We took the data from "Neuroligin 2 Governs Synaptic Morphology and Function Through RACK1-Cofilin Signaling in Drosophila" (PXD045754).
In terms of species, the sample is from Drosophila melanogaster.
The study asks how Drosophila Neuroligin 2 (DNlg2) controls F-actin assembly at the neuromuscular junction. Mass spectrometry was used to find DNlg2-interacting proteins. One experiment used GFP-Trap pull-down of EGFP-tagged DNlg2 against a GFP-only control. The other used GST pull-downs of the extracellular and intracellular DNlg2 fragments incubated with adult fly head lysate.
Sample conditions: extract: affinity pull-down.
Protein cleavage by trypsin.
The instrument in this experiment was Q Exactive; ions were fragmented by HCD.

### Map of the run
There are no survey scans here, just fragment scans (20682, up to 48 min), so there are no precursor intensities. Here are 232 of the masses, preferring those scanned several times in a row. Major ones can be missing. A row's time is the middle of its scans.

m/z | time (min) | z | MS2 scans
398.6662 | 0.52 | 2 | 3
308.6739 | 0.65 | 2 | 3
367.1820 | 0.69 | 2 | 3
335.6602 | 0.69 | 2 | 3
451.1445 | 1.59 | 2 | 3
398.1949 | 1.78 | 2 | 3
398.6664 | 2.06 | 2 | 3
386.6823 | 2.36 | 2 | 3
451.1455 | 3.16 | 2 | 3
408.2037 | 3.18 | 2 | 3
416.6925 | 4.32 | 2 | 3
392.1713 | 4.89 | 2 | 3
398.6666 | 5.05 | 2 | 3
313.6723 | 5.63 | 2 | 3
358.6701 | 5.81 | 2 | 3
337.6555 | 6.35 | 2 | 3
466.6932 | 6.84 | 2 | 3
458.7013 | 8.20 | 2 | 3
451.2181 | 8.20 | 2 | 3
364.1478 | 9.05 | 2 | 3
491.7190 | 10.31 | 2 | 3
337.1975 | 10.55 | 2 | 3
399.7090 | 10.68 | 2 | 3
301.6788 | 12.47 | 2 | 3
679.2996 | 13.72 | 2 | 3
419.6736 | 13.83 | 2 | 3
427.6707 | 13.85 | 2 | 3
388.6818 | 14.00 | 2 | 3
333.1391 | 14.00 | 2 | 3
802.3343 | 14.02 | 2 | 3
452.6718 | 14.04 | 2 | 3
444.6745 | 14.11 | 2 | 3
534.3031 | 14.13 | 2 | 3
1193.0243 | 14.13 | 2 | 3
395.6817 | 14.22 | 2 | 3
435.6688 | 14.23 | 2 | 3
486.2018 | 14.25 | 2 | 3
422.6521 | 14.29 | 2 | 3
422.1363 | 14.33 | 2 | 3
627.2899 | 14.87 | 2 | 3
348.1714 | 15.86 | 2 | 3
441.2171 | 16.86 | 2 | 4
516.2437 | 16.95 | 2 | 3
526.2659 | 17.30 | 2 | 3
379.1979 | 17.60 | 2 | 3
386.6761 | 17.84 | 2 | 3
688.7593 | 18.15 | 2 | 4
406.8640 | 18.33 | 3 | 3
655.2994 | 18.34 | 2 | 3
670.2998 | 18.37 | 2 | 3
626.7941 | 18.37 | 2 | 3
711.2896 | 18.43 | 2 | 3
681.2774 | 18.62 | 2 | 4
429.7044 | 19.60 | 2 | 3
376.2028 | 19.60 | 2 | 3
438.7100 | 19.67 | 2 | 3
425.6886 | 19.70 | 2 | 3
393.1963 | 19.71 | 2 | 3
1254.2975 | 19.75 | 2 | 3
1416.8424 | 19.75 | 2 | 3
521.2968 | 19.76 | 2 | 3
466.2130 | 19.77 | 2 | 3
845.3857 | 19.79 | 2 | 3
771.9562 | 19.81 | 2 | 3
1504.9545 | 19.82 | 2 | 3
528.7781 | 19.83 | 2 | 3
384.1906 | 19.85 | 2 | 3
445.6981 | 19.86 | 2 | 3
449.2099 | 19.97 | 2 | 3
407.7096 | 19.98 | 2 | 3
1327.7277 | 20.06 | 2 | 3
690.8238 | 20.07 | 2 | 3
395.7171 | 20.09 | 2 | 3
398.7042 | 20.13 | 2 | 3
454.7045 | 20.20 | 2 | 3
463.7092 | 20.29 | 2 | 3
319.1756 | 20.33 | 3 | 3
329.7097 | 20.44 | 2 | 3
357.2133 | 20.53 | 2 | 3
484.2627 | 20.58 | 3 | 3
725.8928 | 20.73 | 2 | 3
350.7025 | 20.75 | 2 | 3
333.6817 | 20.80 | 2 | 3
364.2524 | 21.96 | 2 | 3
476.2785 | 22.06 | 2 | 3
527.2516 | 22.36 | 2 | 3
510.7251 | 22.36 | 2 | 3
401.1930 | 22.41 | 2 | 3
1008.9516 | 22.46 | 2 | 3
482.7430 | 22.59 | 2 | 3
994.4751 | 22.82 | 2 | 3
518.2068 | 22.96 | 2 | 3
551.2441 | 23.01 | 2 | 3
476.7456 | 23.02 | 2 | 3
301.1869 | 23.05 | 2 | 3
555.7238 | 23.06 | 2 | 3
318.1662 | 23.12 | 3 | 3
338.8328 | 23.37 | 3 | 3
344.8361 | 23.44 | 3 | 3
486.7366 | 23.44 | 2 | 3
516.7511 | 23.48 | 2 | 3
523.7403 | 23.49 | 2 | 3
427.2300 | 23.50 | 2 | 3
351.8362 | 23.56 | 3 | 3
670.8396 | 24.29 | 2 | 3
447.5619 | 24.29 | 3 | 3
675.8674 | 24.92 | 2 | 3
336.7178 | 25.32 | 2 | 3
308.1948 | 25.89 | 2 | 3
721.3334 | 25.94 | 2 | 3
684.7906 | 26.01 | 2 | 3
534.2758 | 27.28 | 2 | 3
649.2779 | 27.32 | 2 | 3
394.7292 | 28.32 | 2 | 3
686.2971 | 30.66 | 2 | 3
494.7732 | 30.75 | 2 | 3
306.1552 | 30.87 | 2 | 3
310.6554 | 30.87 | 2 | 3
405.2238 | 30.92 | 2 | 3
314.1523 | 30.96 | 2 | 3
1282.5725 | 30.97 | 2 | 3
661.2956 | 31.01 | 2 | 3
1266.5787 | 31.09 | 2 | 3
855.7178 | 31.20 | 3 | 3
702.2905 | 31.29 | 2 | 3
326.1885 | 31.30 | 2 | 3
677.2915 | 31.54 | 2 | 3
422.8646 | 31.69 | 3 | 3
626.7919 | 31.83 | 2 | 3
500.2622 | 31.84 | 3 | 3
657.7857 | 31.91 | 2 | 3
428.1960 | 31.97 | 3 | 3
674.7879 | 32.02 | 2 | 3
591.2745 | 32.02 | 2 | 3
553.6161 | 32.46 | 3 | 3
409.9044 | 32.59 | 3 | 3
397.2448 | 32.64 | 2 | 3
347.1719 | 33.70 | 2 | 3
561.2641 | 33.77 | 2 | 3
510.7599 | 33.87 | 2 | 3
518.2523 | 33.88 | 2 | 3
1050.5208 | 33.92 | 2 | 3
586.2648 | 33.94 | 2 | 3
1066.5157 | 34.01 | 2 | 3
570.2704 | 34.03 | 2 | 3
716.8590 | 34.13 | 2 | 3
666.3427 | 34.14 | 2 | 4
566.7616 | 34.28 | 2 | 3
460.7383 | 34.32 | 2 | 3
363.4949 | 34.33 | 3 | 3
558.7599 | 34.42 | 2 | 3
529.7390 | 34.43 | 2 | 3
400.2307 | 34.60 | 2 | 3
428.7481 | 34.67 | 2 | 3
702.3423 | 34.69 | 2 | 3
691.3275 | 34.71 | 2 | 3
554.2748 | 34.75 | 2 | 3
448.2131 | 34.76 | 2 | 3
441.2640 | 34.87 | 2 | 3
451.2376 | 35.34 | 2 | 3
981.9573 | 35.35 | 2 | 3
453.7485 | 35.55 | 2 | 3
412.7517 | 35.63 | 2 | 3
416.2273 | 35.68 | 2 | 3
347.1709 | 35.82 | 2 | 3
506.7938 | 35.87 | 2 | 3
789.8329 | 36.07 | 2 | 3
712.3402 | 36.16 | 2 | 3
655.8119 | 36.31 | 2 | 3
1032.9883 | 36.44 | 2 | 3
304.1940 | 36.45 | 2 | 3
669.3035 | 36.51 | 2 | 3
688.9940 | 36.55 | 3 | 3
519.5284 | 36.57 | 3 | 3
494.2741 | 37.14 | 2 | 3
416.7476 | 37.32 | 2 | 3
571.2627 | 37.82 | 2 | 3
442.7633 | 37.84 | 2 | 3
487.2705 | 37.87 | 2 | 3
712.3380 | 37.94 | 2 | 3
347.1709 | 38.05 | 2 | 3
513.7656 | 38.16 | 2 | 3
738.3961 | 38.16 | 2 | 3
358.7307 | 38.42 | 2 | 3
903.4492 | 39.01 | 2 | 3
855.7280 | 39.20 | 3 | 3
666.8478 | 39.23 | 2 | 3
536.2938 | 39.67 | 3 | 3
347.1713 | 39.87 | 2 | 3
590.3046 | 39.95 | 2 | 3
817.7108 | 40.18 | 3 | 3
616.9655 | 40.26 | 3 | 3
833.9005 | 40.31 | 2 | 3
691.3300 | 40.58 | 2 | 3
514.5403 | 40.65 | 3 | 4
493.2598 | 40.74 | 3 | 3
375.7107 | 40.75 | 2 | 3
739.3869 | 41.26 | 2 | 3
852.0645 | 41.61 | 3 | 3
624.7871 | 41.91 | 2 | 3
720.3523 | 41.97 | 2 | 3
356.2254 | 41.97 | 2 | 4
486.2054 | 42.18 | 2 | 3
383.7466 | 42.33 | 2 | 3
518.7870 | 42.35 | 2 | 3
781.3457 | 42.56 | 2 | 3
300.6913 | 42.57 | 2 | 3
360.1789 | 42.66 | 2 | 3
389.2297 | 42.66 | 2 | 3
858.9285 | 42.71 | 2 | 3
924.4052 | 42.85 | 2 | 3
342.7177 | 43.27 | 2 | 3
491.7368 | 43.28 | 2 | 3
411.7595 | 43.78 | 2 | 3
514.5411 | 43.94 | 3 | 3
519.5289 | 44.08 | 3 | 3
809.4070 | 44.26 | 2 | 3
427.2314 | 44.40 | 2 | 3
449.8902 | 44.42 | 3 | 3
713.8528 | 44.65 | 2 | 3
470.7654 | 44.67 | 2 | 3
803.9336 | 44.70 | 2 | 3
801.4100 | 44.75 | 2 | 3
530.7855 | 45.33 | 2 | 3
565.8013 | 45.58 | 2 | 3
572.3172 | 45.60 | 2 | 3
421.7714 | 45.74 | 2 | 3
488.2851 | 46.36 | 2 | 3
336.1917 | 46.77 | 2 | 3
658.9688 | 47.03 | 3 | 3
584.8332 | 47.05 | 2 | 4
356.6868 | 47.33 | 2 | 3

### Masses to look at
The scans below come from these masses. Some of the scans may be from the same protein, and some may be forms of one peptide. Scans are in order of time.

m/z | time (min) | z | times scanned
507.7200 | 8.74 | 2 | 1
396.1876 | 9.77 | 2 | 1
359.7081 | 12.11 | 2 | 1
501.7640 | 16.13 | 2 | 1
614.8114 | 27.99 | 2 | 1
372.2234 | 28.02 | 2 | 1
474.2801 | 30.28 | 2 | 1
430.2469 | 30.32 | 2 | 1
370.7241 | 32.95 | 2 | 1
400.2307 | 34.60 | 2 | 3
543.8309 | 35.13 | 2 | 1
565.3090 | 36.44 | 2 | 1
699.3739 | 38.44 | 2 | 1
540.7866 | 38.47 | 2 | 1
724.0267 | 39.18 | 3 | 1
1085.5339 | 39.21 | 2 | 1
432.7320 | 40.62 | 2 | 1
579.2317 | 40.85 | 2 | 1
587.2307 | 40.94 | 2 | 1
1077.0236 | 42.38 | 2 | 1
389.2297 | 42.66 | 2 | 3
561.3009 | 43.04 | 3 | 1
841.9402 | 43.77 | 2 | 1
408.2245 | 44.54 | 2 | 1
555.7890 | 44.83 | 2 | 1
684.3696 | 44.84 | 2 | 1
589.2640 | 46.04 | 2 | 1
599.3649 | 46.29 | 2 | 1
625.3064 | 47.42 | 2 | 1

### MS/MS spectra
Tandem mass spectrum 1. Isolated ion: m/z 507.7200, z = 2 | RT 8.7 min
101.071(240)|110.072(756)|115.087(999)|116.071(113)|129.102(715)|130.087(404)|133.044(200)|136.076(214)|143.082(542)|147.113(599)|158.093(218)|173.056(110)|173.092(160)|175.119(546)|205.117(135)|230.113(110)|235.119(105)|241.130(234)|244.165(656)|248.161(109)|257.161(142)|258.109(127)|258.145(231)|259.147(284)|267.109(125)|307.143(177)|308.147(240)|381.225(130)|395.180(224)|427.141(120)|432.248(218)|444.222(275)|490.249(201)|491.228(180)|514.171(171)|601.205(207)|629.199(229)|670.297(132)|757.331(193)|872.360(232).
Ranked matches: {"AADSC(+57.02)EHPK": 0.99}
Source protein: Arylalkylamine N-acetyltransferase 1 (speck, Q94521)
Annotation:
y1: 147.11
y2: 244.17
y3: 381.23
y5: 670.30
y6: 757.33
y7: 872.36
b2: 143.08
b3: 258.11
y1-H2O: 129.10
y1-NH3: 130.09
a2: 115.09
a3: 230.11
internal HP: 235.12
internal EH: 267.11
internal C(+57.02)EH: 427.14
internal SC(+57.02)EH: 514.17
imm. H: 110.07
imm. C(cam): 133.04

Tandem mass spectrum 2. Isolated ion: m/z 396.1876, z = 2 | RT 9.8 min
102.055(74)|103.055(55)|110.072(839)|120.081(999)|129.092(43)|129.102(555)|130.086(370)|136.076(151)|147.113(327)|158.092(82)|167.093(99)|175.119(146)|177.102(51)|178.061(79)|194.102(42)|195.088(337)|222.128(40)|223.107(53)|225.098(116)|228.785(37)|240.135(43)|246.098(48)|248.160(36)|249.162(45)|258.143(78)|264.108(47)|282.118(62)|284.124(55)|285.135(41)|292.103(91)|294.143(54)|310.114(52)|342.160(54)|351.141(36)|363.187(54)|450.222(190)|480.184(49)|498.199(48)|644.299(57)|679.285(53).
Ranked matches: {"FGHSSEK": 0.99}
Source protein: Protein disulfide-isomerase (Q9TWZ1)
Annotation:
y1: 147.11
y3: 363.19
y4: 450.22
y5²⁺: 294.14
y6: 644.30
b3: 342.16
y1-H2O: 129.10
y1-NH3: 130.09
y2-H2O: 258.14
y5-H2O²⁺: 285.14
a2: 177.10
internal GH-CO: 167.09
internal GH: 195.09
internal HS: 225.10
internal GHS-H2O: 264.11
internal GHS: 282.12
imm. E: 102.06
imm. H: 110.07
imm. F: 120.08

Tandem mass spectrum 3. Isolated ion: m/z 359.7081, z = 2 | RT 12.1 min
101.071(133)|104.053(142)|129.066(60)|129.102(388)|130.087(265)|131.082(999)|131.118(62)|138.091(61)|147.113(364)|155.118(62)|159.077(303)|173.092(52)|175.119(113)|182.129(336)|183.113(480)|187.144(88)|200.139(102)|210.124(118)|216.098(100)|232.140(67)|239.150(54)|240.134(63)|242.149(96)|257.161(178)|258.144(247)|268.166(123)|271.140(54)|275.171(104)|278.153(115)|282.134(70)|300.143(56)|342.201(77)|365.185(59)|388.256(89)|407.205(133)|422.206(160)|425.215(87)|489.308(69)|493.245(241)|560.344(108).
Ranked matches: {"SAATLQK": 0.99}
Source protein: Mitochondrial-processing peptidase subunit beta (UQCR-C1, Q9VFF0)
Annotation:
y1: 147.11
y2: 275.17
y3: 388.26
y4: 489.31
y5: 560.34
b2: 159.08
y1-H2O: 129.10
y1-NH3: 130.09
y2-H2O: 257.16
y2-NH3: 258.14
a2: 131.08
imm. Q: 101.07

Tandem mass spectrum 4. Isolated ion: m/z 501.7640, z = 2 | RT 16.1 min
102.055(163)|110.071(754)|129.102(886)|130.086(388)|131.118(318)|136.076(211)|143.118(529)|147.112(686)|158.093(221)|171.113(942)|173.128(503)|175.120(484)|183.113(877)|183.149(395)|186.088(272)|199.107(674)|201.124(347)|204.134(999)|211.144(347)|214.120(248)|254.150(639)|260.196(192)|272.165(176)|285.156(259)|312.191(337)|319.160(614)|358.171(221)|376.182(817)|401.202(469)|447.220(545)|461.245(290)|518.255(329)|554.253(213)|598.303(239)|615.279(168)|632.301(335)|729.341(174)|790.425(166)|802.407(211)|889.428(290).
Ranked matches: {"LGTEMNPLK": 0.90, "KEINDIDR": 0.10}
Source protein: FI17812p1 (Nepl7, Q9VK72)
Annotation (top candidate):
y1: 147.11
y2: 260.20
b2: 171.11
b4: 401.20
y1-H2O: 129.10
y1-NH3: 130.09
b3-H2O: 254.15
a2: 143.12
imm. E: 102.06

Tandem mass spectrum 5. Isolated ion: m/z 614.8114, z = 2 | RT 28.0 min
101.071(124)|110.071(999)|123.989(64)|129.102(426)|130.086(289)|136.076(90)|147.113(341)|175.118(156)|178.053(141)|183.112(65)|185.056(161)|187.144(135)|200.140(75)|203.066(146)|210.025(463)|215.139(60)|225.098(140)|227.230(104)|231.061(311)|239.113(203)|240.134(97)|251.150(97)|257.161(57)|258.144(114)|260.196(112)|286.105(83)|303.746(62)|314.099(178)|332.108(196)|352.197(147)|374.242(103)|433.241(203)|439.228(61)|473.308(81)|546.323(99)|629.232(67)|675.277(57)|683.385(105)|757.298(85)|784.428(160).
Ranked matches: {"DDTITHLSAQK": 0.99}
Source protein: Defense protein l(2)34Fc (l(2)34Fc, Q9V3Y3)
Annotation:
y1: 147.11
y4: 433.24
y5: 546.32
y6: 683.39
y7: 784.43
b2: 231.06
b3: 332.11
y1-H2O: 129.10
y1-NH3: 130.09
y2-H2O: 257.16
y2-NH3: 258.14
b3-H2O: 314.10
a2: 203.07
internal TI-CO: 187.14
internal TI: 215.14
internal TH: 239.11
internal HL: 251.15
internal ITH: 352.20
internal THLS: 439.23
imm. Q: 101.07
imm. H: 110.07

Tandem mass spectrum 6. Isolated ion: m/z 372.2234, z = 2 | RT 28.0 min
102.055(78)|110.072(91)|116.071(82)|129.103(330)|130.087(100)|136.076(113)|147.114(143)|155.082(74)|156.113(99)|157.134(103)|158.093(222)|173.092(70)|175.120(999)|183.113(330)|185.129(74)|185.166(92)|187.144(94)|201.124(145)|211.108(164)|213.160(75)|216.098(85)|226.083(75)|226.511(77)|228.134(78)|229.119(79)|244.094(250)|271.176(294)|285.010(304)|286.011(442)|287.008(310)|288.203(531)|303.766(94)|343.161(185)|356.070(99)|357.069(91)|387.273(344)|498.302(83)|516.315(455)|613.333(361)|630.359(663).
Ranked matches: no confident match

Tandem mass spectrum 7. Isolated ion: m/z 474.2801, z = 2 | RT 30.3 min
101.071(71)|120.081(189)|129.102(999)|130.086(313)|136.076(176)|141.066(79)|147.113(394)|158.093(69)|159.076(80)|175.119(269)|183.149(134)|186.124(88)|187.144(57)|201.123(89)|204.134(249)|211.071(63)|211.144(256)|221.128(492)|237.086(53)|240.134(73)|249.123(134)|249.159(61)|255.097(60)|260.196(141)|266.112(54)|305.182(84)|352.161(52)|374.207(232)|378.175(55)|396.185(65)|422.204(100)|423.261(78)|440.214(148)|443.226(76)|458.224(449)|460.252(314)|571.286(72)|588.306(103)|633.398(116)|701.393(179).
Ranked matches: {"GEKPLYLK": 0.99}
Source protein: Acetyl-coenzyme A synthetase (AcCoAS, Q9VP61)
Annotation:
y1: 147.11
y2: 260.20
y3: 423.26
y5: 633.40
y1-H2O: 129.10
y1-NH3: 130.09
a2: 159.08
imm. Y: 136.08

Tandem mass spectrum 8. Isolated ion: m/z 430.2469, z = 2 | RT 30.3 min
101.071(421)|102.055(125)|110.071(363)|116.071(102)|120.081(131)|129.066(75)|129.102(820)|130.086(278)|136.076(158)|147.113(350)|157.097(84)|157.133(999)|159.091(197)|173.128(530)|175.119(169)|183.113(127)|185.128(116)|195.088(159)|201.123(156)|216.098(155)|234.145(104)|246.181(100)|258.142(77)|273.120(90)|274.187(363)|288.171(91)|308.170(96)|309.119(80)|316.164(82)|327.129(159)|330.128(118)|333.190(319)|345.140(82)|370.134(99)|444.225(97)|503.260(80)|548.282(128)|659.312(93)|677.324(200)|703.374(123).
Ranked matches: {"LDGSQLVK": 0.90}
Source protein: Small ribosomal subunit protein eS7 (RpS7, Q9VA91)
Annotation:
y1: 147.11
y2: 246.18
y1-H2O: 129.10
y1-NH3: 130.09
a2: 201.12
a3: 258.14
imm. Q: 101.07

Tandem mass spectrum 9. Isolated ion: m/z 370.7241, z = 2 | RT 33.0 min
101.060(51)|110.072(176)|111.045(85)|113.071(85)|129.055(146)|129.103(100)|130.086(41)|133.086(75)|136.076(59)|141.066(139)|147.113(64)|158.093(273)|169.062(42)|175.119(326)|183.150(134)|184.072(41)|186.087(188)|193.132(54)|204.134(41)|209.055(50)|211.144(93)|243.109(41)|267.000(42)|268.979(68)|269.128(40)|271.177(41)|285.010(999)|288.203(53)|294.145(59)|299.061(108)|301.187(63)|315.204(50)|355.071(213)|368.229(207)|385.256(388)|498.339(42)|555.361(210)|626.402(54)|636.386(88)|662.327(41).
Ranked matches: {"NAGLPIR": 0.99}
Source protein: Leucine-rich PPR motif-containing protein, mitochondrial (bsf, Q9VJ86)
Annotation:
y1: 175.12
y2: 288.20
y3: 385.26
y4: 498.34
y5: 555.36
y6: 626.40
b2: 186.09
b3: 243.11
y2-NH3: 271.18
y3-NH3: 368.23
b2-NH3: 169.06
a2: 158.09

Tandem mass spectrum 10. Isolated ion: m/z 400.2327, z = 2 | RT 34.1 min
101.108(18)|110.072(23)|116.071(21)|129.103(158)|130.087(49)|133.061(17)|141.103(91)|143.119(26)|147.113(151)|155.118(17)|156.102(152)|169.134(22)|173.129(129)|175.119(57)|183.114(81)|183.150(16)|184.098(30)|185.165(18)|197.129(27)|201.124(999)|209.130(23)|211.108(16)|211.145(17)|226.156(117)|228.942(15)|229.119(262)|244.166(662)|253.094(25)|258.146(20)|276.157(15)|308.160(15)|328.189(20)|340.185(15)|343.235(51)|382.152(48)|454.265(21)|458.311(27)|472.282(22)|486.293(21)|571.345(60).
Ranked matches: {"DIVEVPK": 0.99}
Source protein: NADH dehydrogenase (ubiquinone) 23 kDa subunit (ND-23, Q9VF27)
Annotation:
y1: 147.11
y2: 244.17
y3: 343.24
y4: 472.28
y5: 571.35
b2: 229.12
b3: 328.19
y1-H2O: 129.10
y1-NH3: 130.09
y2-H2O: 226.16
y4-H2O: 454.27
b2-H2O: 211.11
a2: 201.12
internal VP-CO: 169.13
internal VP: 197.13
imm. K: 101.11

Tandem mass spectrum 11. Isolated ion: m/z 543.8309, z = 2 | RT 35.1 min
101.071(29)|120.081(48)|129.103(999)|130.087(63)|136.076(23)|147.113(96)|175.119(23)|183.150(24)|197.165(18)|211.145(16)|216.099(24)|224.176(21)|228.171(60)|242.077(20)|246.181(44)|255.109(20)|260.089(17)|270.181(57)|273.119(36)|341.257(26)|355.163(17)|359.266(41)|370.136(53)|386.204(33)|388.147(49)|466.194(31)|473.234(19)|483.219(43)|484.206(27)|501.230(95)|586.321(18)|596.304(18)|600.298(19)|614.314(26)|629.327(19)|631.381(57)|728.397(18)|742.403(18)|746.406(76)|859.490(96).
Ranked matches: {"VKLDGSQLVK": 0.99}
Source protein: Small ribosomal subunit protein eS7 (RpS7, Q9VA91)
Annotation:
y1: 147.11
y2: 246.18
y3: 359.27
y6: 631.38
y7: 746.41
y8: 859.49
b2: 228.17
b3: 341.26
b7: 728.40
y1-H2O: 129.10
y1-NH3: 130.09
b2-NH3: 211.15
internal DGS-H2O: 242.08
internal GSQ-H2O: 255.11
internal DGS: 260.09
internal GSQ: 273.12
internal GSQL: 386.20
internal DGSQ: 388.15
imm. Q: 101.07

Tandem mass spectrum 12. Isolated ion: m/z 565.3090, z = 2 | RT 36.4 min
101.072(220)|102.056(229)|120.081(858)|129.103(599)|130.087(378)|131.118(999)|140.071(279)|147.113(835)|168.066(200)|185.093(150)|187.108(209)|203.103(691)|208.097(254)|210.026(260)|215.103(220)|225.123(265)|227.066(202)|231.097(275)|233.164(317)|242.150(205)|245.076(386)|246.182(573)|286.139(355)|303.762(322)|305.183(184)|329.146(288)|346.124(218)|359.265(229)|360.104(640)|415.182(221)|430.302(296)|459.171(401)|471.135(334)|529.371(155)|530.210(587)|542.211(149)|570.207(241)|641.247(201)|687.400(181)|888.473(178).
Ranked matches: {"LQDEDVAIVK": 0.99}
Source protein: Protein disulfide-isomerase (Q9TWZ1)
Annotation:
y1: 147.11
y2: 246.18
y3: 359.27
y4: 430.30
y5: 529.37
y8: 888.47
b2: 242.15
y1-H2O: 129.10
y1-NH3: 130.09
b2-NH3: 225.12
internal DVA: 286.14
internal DED: 360.10
internal EDVA: 415.18
internal DEDV: 459.17
imm. Q: 101.07
imm. E: 102.06

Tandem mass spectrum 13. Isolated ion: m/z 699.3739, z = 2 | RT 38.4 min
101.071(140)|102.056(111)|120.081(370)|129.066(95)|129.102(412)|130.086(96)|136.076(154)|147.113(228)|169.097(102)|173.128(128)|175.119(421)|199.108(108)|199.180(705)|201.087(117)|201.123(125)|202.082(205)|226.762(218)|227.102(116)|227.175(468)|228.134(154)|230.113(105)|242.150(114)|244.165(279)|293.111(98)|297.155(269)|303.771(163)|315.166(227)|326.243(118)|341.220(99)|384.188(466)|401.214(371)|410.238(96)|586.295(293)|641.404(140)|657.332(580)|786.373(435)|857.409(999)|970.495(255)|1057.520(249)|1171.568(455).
Ranked matches: {"ILNSLAEAGQPER": 0.99}
Source protein: Leucine-rich PPR motif-containing protein, mitochondrial (bsf, Q9VJ86)
Annotation:
y1: 175.12
y3: 401.21
y5: 586.30
y6: 657.33
y7: 786.37
y8: 857.41
y9: 970.50
y10: 1057.52
y11: 1171.57
b2: 227.18
b3: 341.22
y3-NH3: 384.19
b4-H2O: 410.24
a2: 199.18
internal AG: 129.07
internal SL-CO: 173.13
internal PE-CO: 199.11
internal AE: 201.09
internal SL: 201.12
internal NS: 202.08
internal PE: 227.10
internal LN: 228.13
internal LNS-H2O: 297.16
internal LNS: 315.17
imm. Q: 101.07
imm. E: 102.06

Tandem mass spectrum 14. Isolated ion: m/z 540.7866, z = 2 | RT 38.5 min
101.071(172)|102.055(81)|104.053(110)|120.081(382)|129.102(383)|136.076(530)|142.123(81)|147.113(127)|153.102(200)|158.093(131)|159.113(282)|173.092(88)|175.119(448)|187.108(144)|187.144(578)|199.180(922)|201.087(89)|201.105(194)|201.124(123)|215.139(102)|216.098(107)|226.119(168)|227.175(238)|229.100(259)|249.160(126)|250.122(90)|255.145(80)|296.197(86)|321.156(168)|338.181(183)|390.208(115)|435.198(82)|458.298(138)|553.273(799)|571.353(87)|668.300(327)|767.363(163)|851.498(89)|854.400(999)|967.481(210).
Ranked matches: {"ILSVDTNYR": 0.99}
Source protein: Arylalkylamine N-acetyltransferase 1 (speck, Q94521)
Annotation:
y1: 175.12
y2: 338.18
y4: 553.27
y5: 668.30
y6: 767.36
y7: 854.40
y8: 967.48
b2: 227.18
y1-NH3: 158.09
y2-NH3: 321.16
y3-NH3: 435.20
b3-H2O: 296.20
a2: 199.18
internal SV-CO: 159.11
internal SV: 187.11
internal LS: 201.12
internal TN: 216.10
imm. Y: 136.08

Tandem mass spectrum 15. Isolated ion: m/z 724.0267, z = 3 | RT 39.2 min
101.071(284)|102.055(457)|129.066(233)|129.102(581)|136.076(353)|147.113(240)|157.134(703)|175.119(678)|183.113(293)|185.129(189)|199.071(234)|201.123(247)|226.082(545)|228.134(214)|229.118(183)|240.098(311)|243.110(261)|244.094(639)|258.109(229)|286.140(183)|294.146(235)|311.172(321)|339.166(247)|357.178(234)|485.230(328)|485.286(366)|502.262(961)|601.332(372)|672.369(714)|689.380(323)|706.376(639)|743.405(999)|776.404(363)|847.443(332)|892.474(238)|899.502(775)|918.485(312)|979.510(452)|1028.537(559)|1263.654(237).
Ranked matches: {"QGKDEEVEQVEGVAAVPTER": 0.90}
Source protein: Leucine-rich PPR motif-containing protein, mitochondrial (bsf, Q9VJ86)
Annotation:
y1: 175.12
y4: 502.26
y5: 601.33
y6: 672.37
y7: 743.41
y9: 899.50
y10: 1028.54
a1: 101.07
internal GVA: 228.13
internal VEG: 286.14
internal VEQ-H2O: 339.17
internal VEQ: 357.18
imm. E: 102.06
Apparently also in the isolation window: AIGGGLSSVGGGSSTIK [z=2] - y1 147.11, b2 185.13, y8 706.38, y10 892.47, y11 979.51, y15 1263.65

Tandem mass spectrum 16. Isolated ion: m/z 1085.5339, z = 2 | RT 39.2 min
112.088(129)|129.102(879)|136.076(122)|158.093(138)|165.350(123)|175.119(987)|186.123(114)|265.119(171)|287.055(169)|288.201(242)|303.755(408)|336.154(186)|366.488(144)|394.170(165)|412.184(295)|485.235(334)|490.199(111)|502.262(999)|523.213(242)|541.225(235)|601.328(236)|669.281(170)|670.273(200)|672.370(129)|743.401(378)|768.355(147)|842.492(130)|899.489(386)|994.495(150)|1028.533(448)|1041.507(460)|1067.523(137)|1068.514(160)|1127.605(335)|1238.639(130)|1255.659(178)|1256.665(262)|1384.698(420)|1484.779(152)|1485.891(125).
Same neutral mass as scan 15, at another charge and at about the same time. The peaks in common include scan 15's y1, y4, y5, y6, y7, y9 and y10.
Ranked matches: {"QGKDEEVEQVEGVAAVPTER": 0.99}
Source protein: Leucine-rich PPR motif-containing protein, mitochondrial (bsf, Q9VJ86)
Annotation:
y1: 175.12
y4: 502.26
y5: 601.33
y6: 672.37
y7: 743.40
y9: 899.49
y10: 1028.53
y11: 1127.61
y12: 1255.66
y13: 1384.70
y4-NH3: 485.24
y12-NH3: 1238.64
b4-NH3: 412.18
b5-NH3: 541.23
b6-H2O: 669.28
b6-NH3: 670.27
b7-H2O: 768.36
a2: 158.09
internal GK: 186.12
imm. R-NH3: 112.09
y12 13C: 1256.67

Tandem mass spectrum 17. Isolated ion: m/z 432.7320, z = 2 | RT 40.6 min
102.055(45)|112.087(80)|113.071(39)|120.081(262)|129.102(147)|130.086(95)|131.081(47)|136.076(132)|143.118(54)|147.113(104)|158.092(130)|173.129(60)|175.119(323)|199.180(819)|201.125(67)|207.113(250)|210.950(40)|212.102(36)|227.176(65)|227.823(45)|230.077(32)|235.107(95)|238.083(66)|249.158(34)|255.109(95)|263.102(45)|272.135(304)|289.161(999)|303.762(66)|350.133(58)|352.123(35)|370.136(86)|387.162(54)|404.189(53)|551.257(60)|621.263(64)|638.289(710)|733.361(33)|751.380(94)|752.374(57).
Ranked matches: {"LISFDNR": 0.99}
Source protein: Leucine-rich PPR motif-containing protein, mitochondrial (bsf, Q9VJ86)
Annotation:
y1: 175.12
y2: 289.16
y3: 404.19
y4: 551.26
y5: 638.29
y6: 751.38
b2: 227.18
y1-NH3: 158.09
y2-NH3: 272.14
y3-NH3: 387.16
y5-NH3: 621.26
y6-H2O: 733.36
a2: 199.18
internal IS-CO: 173.13
internal IS: 201.13
internal SF-CO: 207.11
internal DN: 230.08
internal SF: 235.11
internal FD: 263.10
internal SFD: 350.13
imm. R-NH3: 112.09
imm. F: 120.08

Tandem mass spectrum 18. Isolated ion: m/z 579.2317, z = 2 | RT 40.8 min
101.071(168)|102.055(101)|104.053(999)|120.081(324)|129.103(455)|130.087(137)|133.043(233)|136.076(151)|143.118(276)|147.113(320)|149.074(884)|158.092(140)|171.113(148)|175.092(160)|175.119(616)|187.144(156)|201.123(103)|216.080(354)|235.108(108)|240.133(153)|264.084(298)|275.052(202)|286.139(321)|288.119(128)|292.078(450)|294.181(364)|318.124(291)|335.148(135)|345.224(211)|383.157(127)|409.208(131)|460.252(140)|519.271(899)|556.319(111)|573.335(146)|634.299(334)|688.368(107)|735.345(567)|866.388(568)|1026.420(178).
Ranked matches: {"MC(+57.02)MTDALC(+57.02)R": 0.99}
Source protein: Dipeptidase B, isoform A (Dip-B, Q9VFQ9)
Annotation:
y1: 175.12
y2: 335.15
y4: 519.27
y5: 634.30
y6: 735.35
y7: 866.39
y8: 1026.42
b2: 292.08
y1-NH3: 158.09
y2-NH3: 318.12
a2: 264.08
internal TDA: 288.12
imm. M: 104.05
imm. C(cam): 133.04

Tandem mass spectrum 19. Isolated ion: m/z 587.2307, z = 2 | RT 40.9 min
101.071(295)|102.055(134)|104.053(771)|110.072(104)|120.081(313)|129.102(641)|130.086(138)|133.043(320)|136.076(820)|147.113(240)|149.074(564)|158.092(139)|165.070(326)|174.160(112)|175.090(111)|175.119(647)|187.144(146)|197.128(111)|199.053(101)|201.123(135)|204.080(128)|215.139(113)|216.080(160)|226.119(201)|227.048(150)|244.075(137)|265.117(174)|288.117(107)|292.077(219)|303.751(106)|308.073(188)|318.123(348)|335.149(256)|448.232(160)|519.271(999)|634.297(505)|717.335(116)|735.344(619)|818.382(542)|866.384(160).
Against scan 18, the neutral mass is about 16.00 Da heavier. Shared peaks include that scan's y1, y2, y4, y5, y6 and y7. Moved by the same mass: that scan's b2 to 308.07.
Ranked matches: {"M(+15.99)C(+57.02)MTDALC(+57.02)R": 0.98}
Source protein: Dipeptidase B, isoform A (Dip-B, Q9VFQ9)
Annotation:
y1: 175.12
y2: 335.15
y3: 448.23
y4: 519.27
y5: 634.30
y6: 735.34
y7: 866.38
b2: 308.07
y1-NH3: 158.09
y2-NH3: 318.12
y6-H2O: 717.34
b2-CH4SO: 244.08
internal TDA: 288.12
internal C(+57.02)M: 292.08
imm. M: 104.05
imm. C(cam): 133.04

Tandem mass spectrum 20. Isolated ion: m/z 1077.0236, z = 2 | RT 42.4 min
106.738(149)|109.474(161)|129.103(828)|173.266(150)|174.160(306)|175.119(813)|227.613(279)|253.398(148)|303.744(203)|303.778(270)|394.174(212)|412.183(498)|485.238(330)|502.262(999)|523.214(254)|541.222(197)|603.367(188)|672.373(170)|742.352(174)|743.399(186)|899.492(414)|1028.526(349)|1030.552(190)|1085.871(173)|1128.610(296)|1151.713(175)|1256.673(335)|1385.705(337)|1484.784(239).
Against scan 16, the neutral mass is about 17.02 Da lighter. Shared peaks include scan 16's y1, y4, y6, y7, y9 and y10.
Ranked matches: {"(-17.03)-QGKDEEVEQVEGVAAVPTER": 0.90}
Source protein: Leucine-rich PPR motif-containing protein, mitochondrial (bsf, Q9VJ86)
Annotation:
y1: 175.12
y4: 502.26
y6: 672.37
y7: 743.40
y9: 899.49
y10: 1028.53
b4: 412.18
b5: 541.22
y4-NH3: 485.24
b4-H2O: 394.17
b5-H2O: 523.21

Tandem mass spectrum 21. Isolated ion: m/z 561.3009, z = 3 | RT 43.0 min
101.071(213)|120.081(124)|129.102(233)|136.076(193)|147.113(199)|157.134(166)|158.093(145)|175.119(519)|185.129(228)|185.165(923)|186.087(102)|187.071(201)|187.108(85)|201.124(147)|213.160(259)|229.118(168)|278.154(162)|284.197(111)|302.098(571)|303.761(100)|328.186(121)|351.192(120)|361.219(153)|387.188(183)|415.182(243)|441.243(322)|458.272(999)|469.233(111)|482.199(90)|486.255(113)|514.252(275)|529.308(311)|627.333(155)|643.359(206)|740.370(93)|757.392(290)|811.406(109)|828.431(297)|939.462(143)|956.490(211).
Ranked matches: {"VIGEDLVQANNAPSVR": 0.99}
Source protein: Dipeptidase B, isoform A (Dip-B, Q9VFQ9)
Annotation:
y1: 175.12
y3: 361.22
y4: 458.27
y5: 529.31
y7: 757.39
y8: 828.43
y9: 956.49
b2: 213.16
b5: 514.25
b6: 627.33
y1-NH3: 158.09
y4-NH3: 441.24
y7-NH3: 740.37
y8-NH3: 811.41
y9-NH3: 939.46
a2: 185.17
a5: 486.26
internal AN: 186.09
internal GE: 187.07
internal SV: 187.11
internal DL-CO: 201.12
internal DL: 229.12
internal GED: 302.10
internal DLV: 328.19
internal IGED: 415.18
imm. Q: 101.07

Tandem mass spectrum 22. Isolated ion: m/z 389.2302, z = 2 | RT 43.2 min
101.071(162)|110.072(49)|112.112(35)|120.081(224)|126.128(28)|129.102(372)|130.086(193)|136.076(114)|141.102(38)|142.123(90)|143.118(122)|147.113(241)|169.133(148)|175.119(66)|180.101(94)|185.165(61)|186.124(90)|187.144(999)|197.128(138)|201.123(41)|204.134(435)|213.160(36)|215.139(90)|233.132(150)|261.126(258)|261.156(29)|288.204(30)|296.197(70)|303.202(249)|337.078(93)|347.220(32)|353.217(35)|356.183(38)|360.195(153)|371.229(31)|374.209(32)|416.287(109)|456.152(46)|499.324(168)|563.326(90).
Ranked matches: {"TLM(+15.99)LVGK": 0.99}
Source protein: Dipeptidase B, isoform A (Dip-B, Q9VFQ9)
Annotation:
y1: 147.11
y2: 204.13
y3: 303.20
y4: 416.29
y5: 563.33
b2: 215.14
y1-H2O: 129.10
y1-NH3: 130.09
y2-H2O: 186.12
y5-CH4SO: 499.32
b2-H2O: 197.13
a2: 187.14
internal LV-CO: 185.17
internal LV: 213.16
internal LM(+15.99)-CO: 233.13
internal LM(+15.99): 261.13
internal M(+15.99)LV: 360.20
internal LM(+15.99)L: 374.21

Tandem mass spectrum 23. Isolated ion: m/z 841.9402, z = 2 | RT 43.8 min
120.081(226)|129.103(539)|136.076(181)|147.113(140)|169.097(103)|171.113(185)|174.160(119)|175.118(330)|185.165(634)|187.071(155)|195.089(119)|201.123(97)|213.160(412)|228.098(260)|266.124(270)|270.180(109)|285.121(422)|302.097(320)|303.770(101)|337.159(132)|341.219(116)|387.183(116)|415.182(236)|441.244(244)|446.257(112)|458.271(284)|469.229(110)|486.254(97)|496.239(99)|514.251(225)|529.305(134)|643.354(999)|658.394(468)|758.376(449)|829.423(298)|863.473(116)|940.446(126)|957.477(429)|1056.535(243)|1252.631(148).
Against scan 21, this peptide measures about 0.98 Da heavier. Recurring here: scan 21's b2, b5, y1, y4 and y5. Shifted by that mass: that scan's y7 to 758.38, y8 to 829.42, y9 to 957.48.
Ranked matches: {"VIGEDLVQAN(+0.98)NAPSVR": 0.95, "VIGEDLVQANN(+0.98)APSVR": 0.05}
Source protein: Dipeptidase B, isoform A (Dip-B, Q9VFQ9)
Annotation (top candidate):
y1: 175.12
y4: 458.27
y5: 529.31
y6: 643.35
y7: 758.38
y8: 829.42
y9: 957.48
y10: 1056.54
b2: 213.16
b3: 270.18
b5: 514.25
y4-NH3: 441.24
y9-NH3: 940.45
b5-H2O: 496.24
a2: 185.17
a5: 486.25
internal AP: 169.10
internal IG: 171.11
internal GE: 187.07
internal GED: 302.10
internal LVQ: 341.22
internal IGED: 415.18

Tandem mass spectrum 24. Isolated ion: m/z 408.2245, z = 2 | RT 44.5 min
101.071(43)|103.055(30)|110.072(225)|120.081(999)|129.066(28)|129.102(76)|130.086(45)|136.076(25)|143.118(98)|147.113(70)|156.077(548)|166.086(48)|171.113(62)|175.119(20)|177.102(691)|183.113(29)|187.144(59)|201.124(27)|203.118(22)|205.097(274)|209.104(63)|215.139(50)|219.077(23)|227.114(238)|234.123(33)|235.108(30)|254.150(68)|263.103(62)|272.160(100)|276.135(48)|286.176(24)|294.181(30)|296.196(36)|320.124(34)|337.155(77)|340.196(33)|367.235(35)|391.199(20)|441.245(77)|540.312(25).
Ranked matches: {"GFAVTLAH": 0.99}
Source protein: NADH dehydrogenase (ubiquinone) 23 kDa subunit (ND-23, Q9VF27)
Annotation:
y1: 156.08
y2: 227.11
y3: 340.20
y4: 441.25
y5: 540.31
b2: 205.10
b3: 276.14
y2-H2O: 209.10
a2: 177.10
internal AV-CO: 143.12
internal AV: 171.11
internal VT-H2O: 183.11
internal TL-CO: 187.14
internal VT: 201.12
internal TL: 215.14
internal AVT-H2O: 254.15
internal AVT: 272.16
internal TLA: 286.18
imm. H: 110.07
imm. F: 120.08

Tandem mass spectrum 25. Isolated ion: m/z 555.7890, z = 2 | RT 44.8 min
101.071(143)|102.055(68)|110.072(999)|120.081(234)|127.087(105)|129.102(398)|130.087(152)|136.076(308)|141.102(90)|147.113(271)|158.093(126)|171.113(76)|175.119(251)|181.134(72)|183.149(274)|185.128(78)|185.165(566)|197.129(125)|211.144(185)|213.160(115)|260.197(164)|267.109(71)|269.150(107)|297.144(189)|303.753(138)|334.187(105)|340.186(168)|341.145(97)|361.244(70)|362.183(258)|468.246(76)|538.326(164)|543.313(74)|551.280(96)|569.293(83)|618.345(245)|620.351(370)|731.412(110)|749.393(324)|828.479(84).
Ranked matches: {"(-17.03)-QIHEGLQFR": 0.90}
Source protein: Leucine-rich PPR motif-containing protein, mitochondrial (bsf, Q9VJ86)
Annotation:
y1: 175.12
y5: 620.35
y6: 749.39
b3: 362.18
y1-NH3: 158.09
a2: 197.13
a3: 334.19
imm. Q: 101.07
imm. E: 102.06
imm. H: 110.07
imm. F: 120.08

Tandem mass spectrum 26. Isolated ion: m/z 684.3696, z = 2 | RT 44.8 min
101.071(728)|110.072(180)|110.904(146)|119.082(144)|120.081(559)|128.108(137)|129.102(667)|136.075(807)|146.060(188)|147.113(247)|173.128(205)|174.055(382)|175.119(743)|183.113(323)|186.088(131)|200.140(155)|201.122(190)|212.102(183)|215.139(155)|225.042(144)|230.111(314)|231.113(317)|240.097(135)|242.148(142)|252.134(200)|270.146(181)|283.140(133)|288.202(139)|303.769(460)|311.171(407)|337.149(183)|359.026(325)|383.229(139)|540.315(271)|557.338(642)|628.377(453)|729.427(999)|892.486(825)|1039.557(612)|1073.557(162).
Ranked matches: {"VTQFYTAPTAIR": 0.99}
Source protein: Acetyl-coenzyme A synthetase (AcCoAS, Q9VP61)
Annotation:
y1: 175.12
y2: 288.20
y5: 557.34
y6: 628.38
y7: 729.43
y8: 892.49
y9: 1039.56
b2: 201.12
y5-NH3: 540.32
b2-H2O: 183.11
b3-H2O: 311.17
a2: 173.13
internal TQ-H2O: 212.10
internal TQ: 230.11
internal TAP-H2O: 252.13
internal TAP: 270.15
internal PTAI: 383.23
imm. Q: 101.07
imm. F: 120.08
imm. Y: 136.08

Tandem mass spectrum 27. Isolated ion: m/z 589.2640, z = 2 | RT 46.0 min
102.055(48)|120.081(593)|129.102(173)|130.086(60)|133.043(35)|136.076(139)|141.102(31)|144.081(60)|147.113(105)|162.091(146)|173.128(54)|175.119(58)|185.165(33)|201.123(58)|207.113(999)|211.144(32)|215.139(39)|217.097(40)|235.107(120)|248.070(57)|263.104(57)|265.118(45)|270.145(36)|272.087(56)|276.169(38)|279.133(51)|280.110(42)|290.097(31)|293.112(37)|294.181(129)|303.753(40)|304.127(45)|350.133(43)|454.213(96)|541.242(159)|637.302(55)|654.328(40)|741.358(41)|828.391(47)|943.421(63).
Ranked matches: {"SFDSSISC(+57.02)FK": 0.99}
Source protein: Dipeptidase B, isoform A (Dip-B, Q9VFQ9)
Annotation:
y1: 147.11
y2: 294.18
y3: 454.21
y4: 541.24
y5: 654.33
y6: 741.36
y7: 828.39
y8: 943.42
b2: 235.11
b3: 350.13
y1-H2O: 129.10
y1-NH3: 130.09
y2-H2O: 276.17
y5-NH3: 637.30
b2-H2O: 217.10
a2: 207.11
internal SI-CO: 173.13
internal SI: 201.12
internal SC(+57.02): 248.07
internal FD: 263.10
internal DSS-H2O: 272.09
internal DSS: 290.10
imm. F: 120.08
imm. C(cam): 133.04

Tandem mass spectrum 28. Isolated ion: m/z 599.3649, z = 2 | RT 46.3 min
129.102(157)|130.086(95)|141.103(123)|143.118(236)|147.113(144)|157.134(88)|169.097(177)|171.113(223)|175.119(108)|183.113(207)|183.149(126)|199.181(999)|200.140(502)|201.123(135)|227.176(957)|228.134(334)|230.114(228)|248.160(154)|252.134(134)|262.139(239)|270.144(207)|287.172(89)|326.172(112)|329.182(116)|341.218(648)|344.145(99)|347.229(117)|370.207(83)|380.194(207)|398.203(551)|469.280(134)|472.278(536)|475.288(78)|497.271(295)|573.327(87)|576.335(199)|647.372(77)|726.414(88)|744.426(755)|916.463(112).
Ranked matches: {"LLNIPATQVTK": 0.99}
Source protein: Mitochondrial-processing peptidase subunit beta (UQCR-C1, Q9VFF0)
Annotation:
y1: 147.11
y2: 248.16
y3: 347.23
y4: 475.29
y5: 576.34
y6: 647.37
y7: 744.43
b2: 227.18
b3: 341.22
y1-H2O: 129.10
y1-NH3: 130.09
y7-H2O: 726.41
a2: 199.18
internal PA-CO: 141.10
internal PA: 169.10
internal VT-H2O: 183.11
internal LN-CO: 200.14
internal VT: 201.12
internal LN: 228.13
internal TQ: 230.11
internal PAT-H2O: 252.13
internal PAT: 270.14
internal TQV: 329.18
internal PATQ: 398.20
internal PATQV: 497.27

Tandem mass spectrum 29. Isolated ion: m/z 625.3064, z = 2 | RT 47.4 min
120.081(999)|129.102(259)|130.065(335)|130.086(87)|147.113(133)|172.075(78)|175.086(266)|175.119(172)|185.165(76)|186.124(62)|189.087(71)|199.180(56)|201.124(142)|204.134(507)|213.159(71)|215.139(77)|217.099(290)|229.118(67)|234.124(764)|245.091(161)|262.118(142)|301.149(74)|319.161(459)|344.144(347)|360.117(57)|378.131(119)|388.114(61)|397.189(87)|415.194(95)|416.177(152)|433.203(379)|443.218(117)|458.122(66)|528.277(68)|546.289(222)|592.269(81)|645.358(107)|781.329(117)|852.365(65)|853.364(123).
Ranked matches: {"NFDDLVINN(+0.98)GK": 0.98}
Source protein: Protein disulfide-isomerase (Q9TWZ1)
Annotation:
y1: 147.11
y2: 204.13
y3: 319.16
y4: 433.20
y5: 546.29
y6: 645.36
b2: 262.12
y1-H2O: 129.10
y1-NH3: 130.09
y2-H2O: 186.12
y3-H2O: 301.15
y4-H2O: 415.19
y4-NH3: 416.18
b2-NH3: 245.09
b3-NH3: 360.12
a2: 234.12
internal LV-CO: 185.17
internal DL-CO: 201.12
internal LV: 213.16
internal DL: 229.12
internal DDL: 344.14
internal FDD: 378.13
imm. F: 120.08

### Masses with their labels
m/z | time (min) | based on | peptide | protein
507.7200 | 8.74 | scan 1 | AADSC(+57.02)EHPK | speck
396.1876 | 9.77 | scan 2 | FGHSSEK | Protein disulfide-isomerase (Q9TWZ1)
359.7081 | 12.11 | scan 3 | SAATLQK | UQCR-C1
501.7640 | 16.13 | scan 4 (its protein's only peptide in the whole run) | LGTEMNPLK | Nepl7 (rests on one peptide)
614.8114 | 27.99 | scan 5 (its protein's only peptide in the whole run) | DDTITHLSAQK | l(2)34Fc (rests on one peptide)
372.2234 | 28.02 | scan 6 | unassigned | -
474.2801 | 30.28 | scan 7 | GEKPLYLK | AcCoAS
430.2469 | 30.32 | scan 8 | LDGSQLVK | RpS7
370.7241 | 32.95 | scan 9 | NAGLPIR | bsf
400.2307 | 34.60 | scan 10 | DIVEVPK | ND-23
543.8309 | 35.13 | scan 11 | VKLDGSQLVK | RpS7
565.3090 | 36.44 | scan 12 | LQDEDVAIVK | Protein disulfide-isomerase (Q9TWZ1)
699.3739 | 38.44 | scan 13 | ILNSLAEAGQPER | bsf
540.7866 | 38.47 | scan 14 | ILSVDTNYR | speck
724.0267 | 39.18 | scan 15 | QGKDEEVEQVEGVAAVPTER | bsf
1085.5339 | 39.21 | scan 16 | QGKDEEVEQVEGVAAVPTER | bsf
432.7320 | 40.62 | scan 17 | LISFDNR | bsf
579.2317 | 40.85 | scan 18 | MC(+57.02)MTDALC(+57.02)R | Dip-B
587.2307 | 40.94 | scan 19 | M(+15.99)C(+57.02)MTDALC(+57.02)R | Dip-B
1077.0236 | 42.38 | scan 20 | (-17.03)-QGKDEEVEQVEGVAAVPTER | bsf
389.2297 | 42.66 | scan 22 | TLM(+15.99)LVGK | Dip-B
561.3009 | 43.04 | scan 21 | VIGEDLVQANNAPSVR | Dip-B
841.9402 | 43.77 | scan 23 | VIGEDLVQAN(+0.98)NAPSVR (site uncertain) | Dip-B
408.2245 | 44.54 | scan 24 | GFAVTLAH | ND-23
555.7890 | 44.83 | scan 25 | (-17.03)-QIHEGLQFR | bsf
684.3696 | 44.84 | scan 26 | VTQFYTAPTAIR | AcCoAS
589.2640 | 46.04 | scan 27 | SFDSSISC(+57.02)FK | Dip-B
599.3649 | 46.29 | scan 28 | LLNIPATQVTK | UQCR-C1
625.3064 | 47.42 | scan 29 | NFDDLVINN(+0.98)GK | Protein disulfide-isomerase (Q9TWZ1)

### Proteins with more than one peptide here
- Scans 1 and 14: 2 peptides of Arylalkylamine N-acetyltransferase 1 (speck, Q94521). These scans cover residues 140-148 and 180-188 of its 275 residues.
- Scans 2, 12 and 29: 3 peptides of Protein disulfide-isomerase (Q9TWZ1). These scans cover residues 182-188, 373-383 and 411-420 of its 489 residues.
- Scans 3 and 28: 2 peptides of Mitochondrial-processing peptidase subunit beta (UQCR-C1, Q9VFF0). These scans cover residues 27-33 and 35-45 of its 470 residues.
- Scans 7 and 26: 2 peptides of Acetyl-coenzyme A synthetase (AcCoAS, Q9VP61). These scans cover residues 200-207 and 372-383 of its 670 residues.
- Scans 8 and 11: 2 peptides of Small ribosomal subunit protein eS7 (RpS7, Q9VA91). These scans cover residues 144-153 of its 194 residues.
- Scans 9, 13, 15, 16, 17, 20 and 25: 5 peptides of Leucine-rich PPR motif-containing protein, mitochondrial (bsf, Q9VJ86). These scans cover residues 412-418, 540-568, 795-807 and 1170-1176 of its 1412 residues.
- Scans 10 and 24: 2 peptides of NADH dehydrogenase (ubiquinone) 23 kDa subunit (ND-23, Q9VF27). These scans cover residues 35-41 and 74-81 of its 217 residues.
- Scans 18, 19, 21, 22, 23 and 27: 4 peptides of Dipeptidase B, isoform A (Dip-B, Q9VFQ9). These scans cover residues 50-59, 250-256, 344-352 and 431-446 of its 508 residues.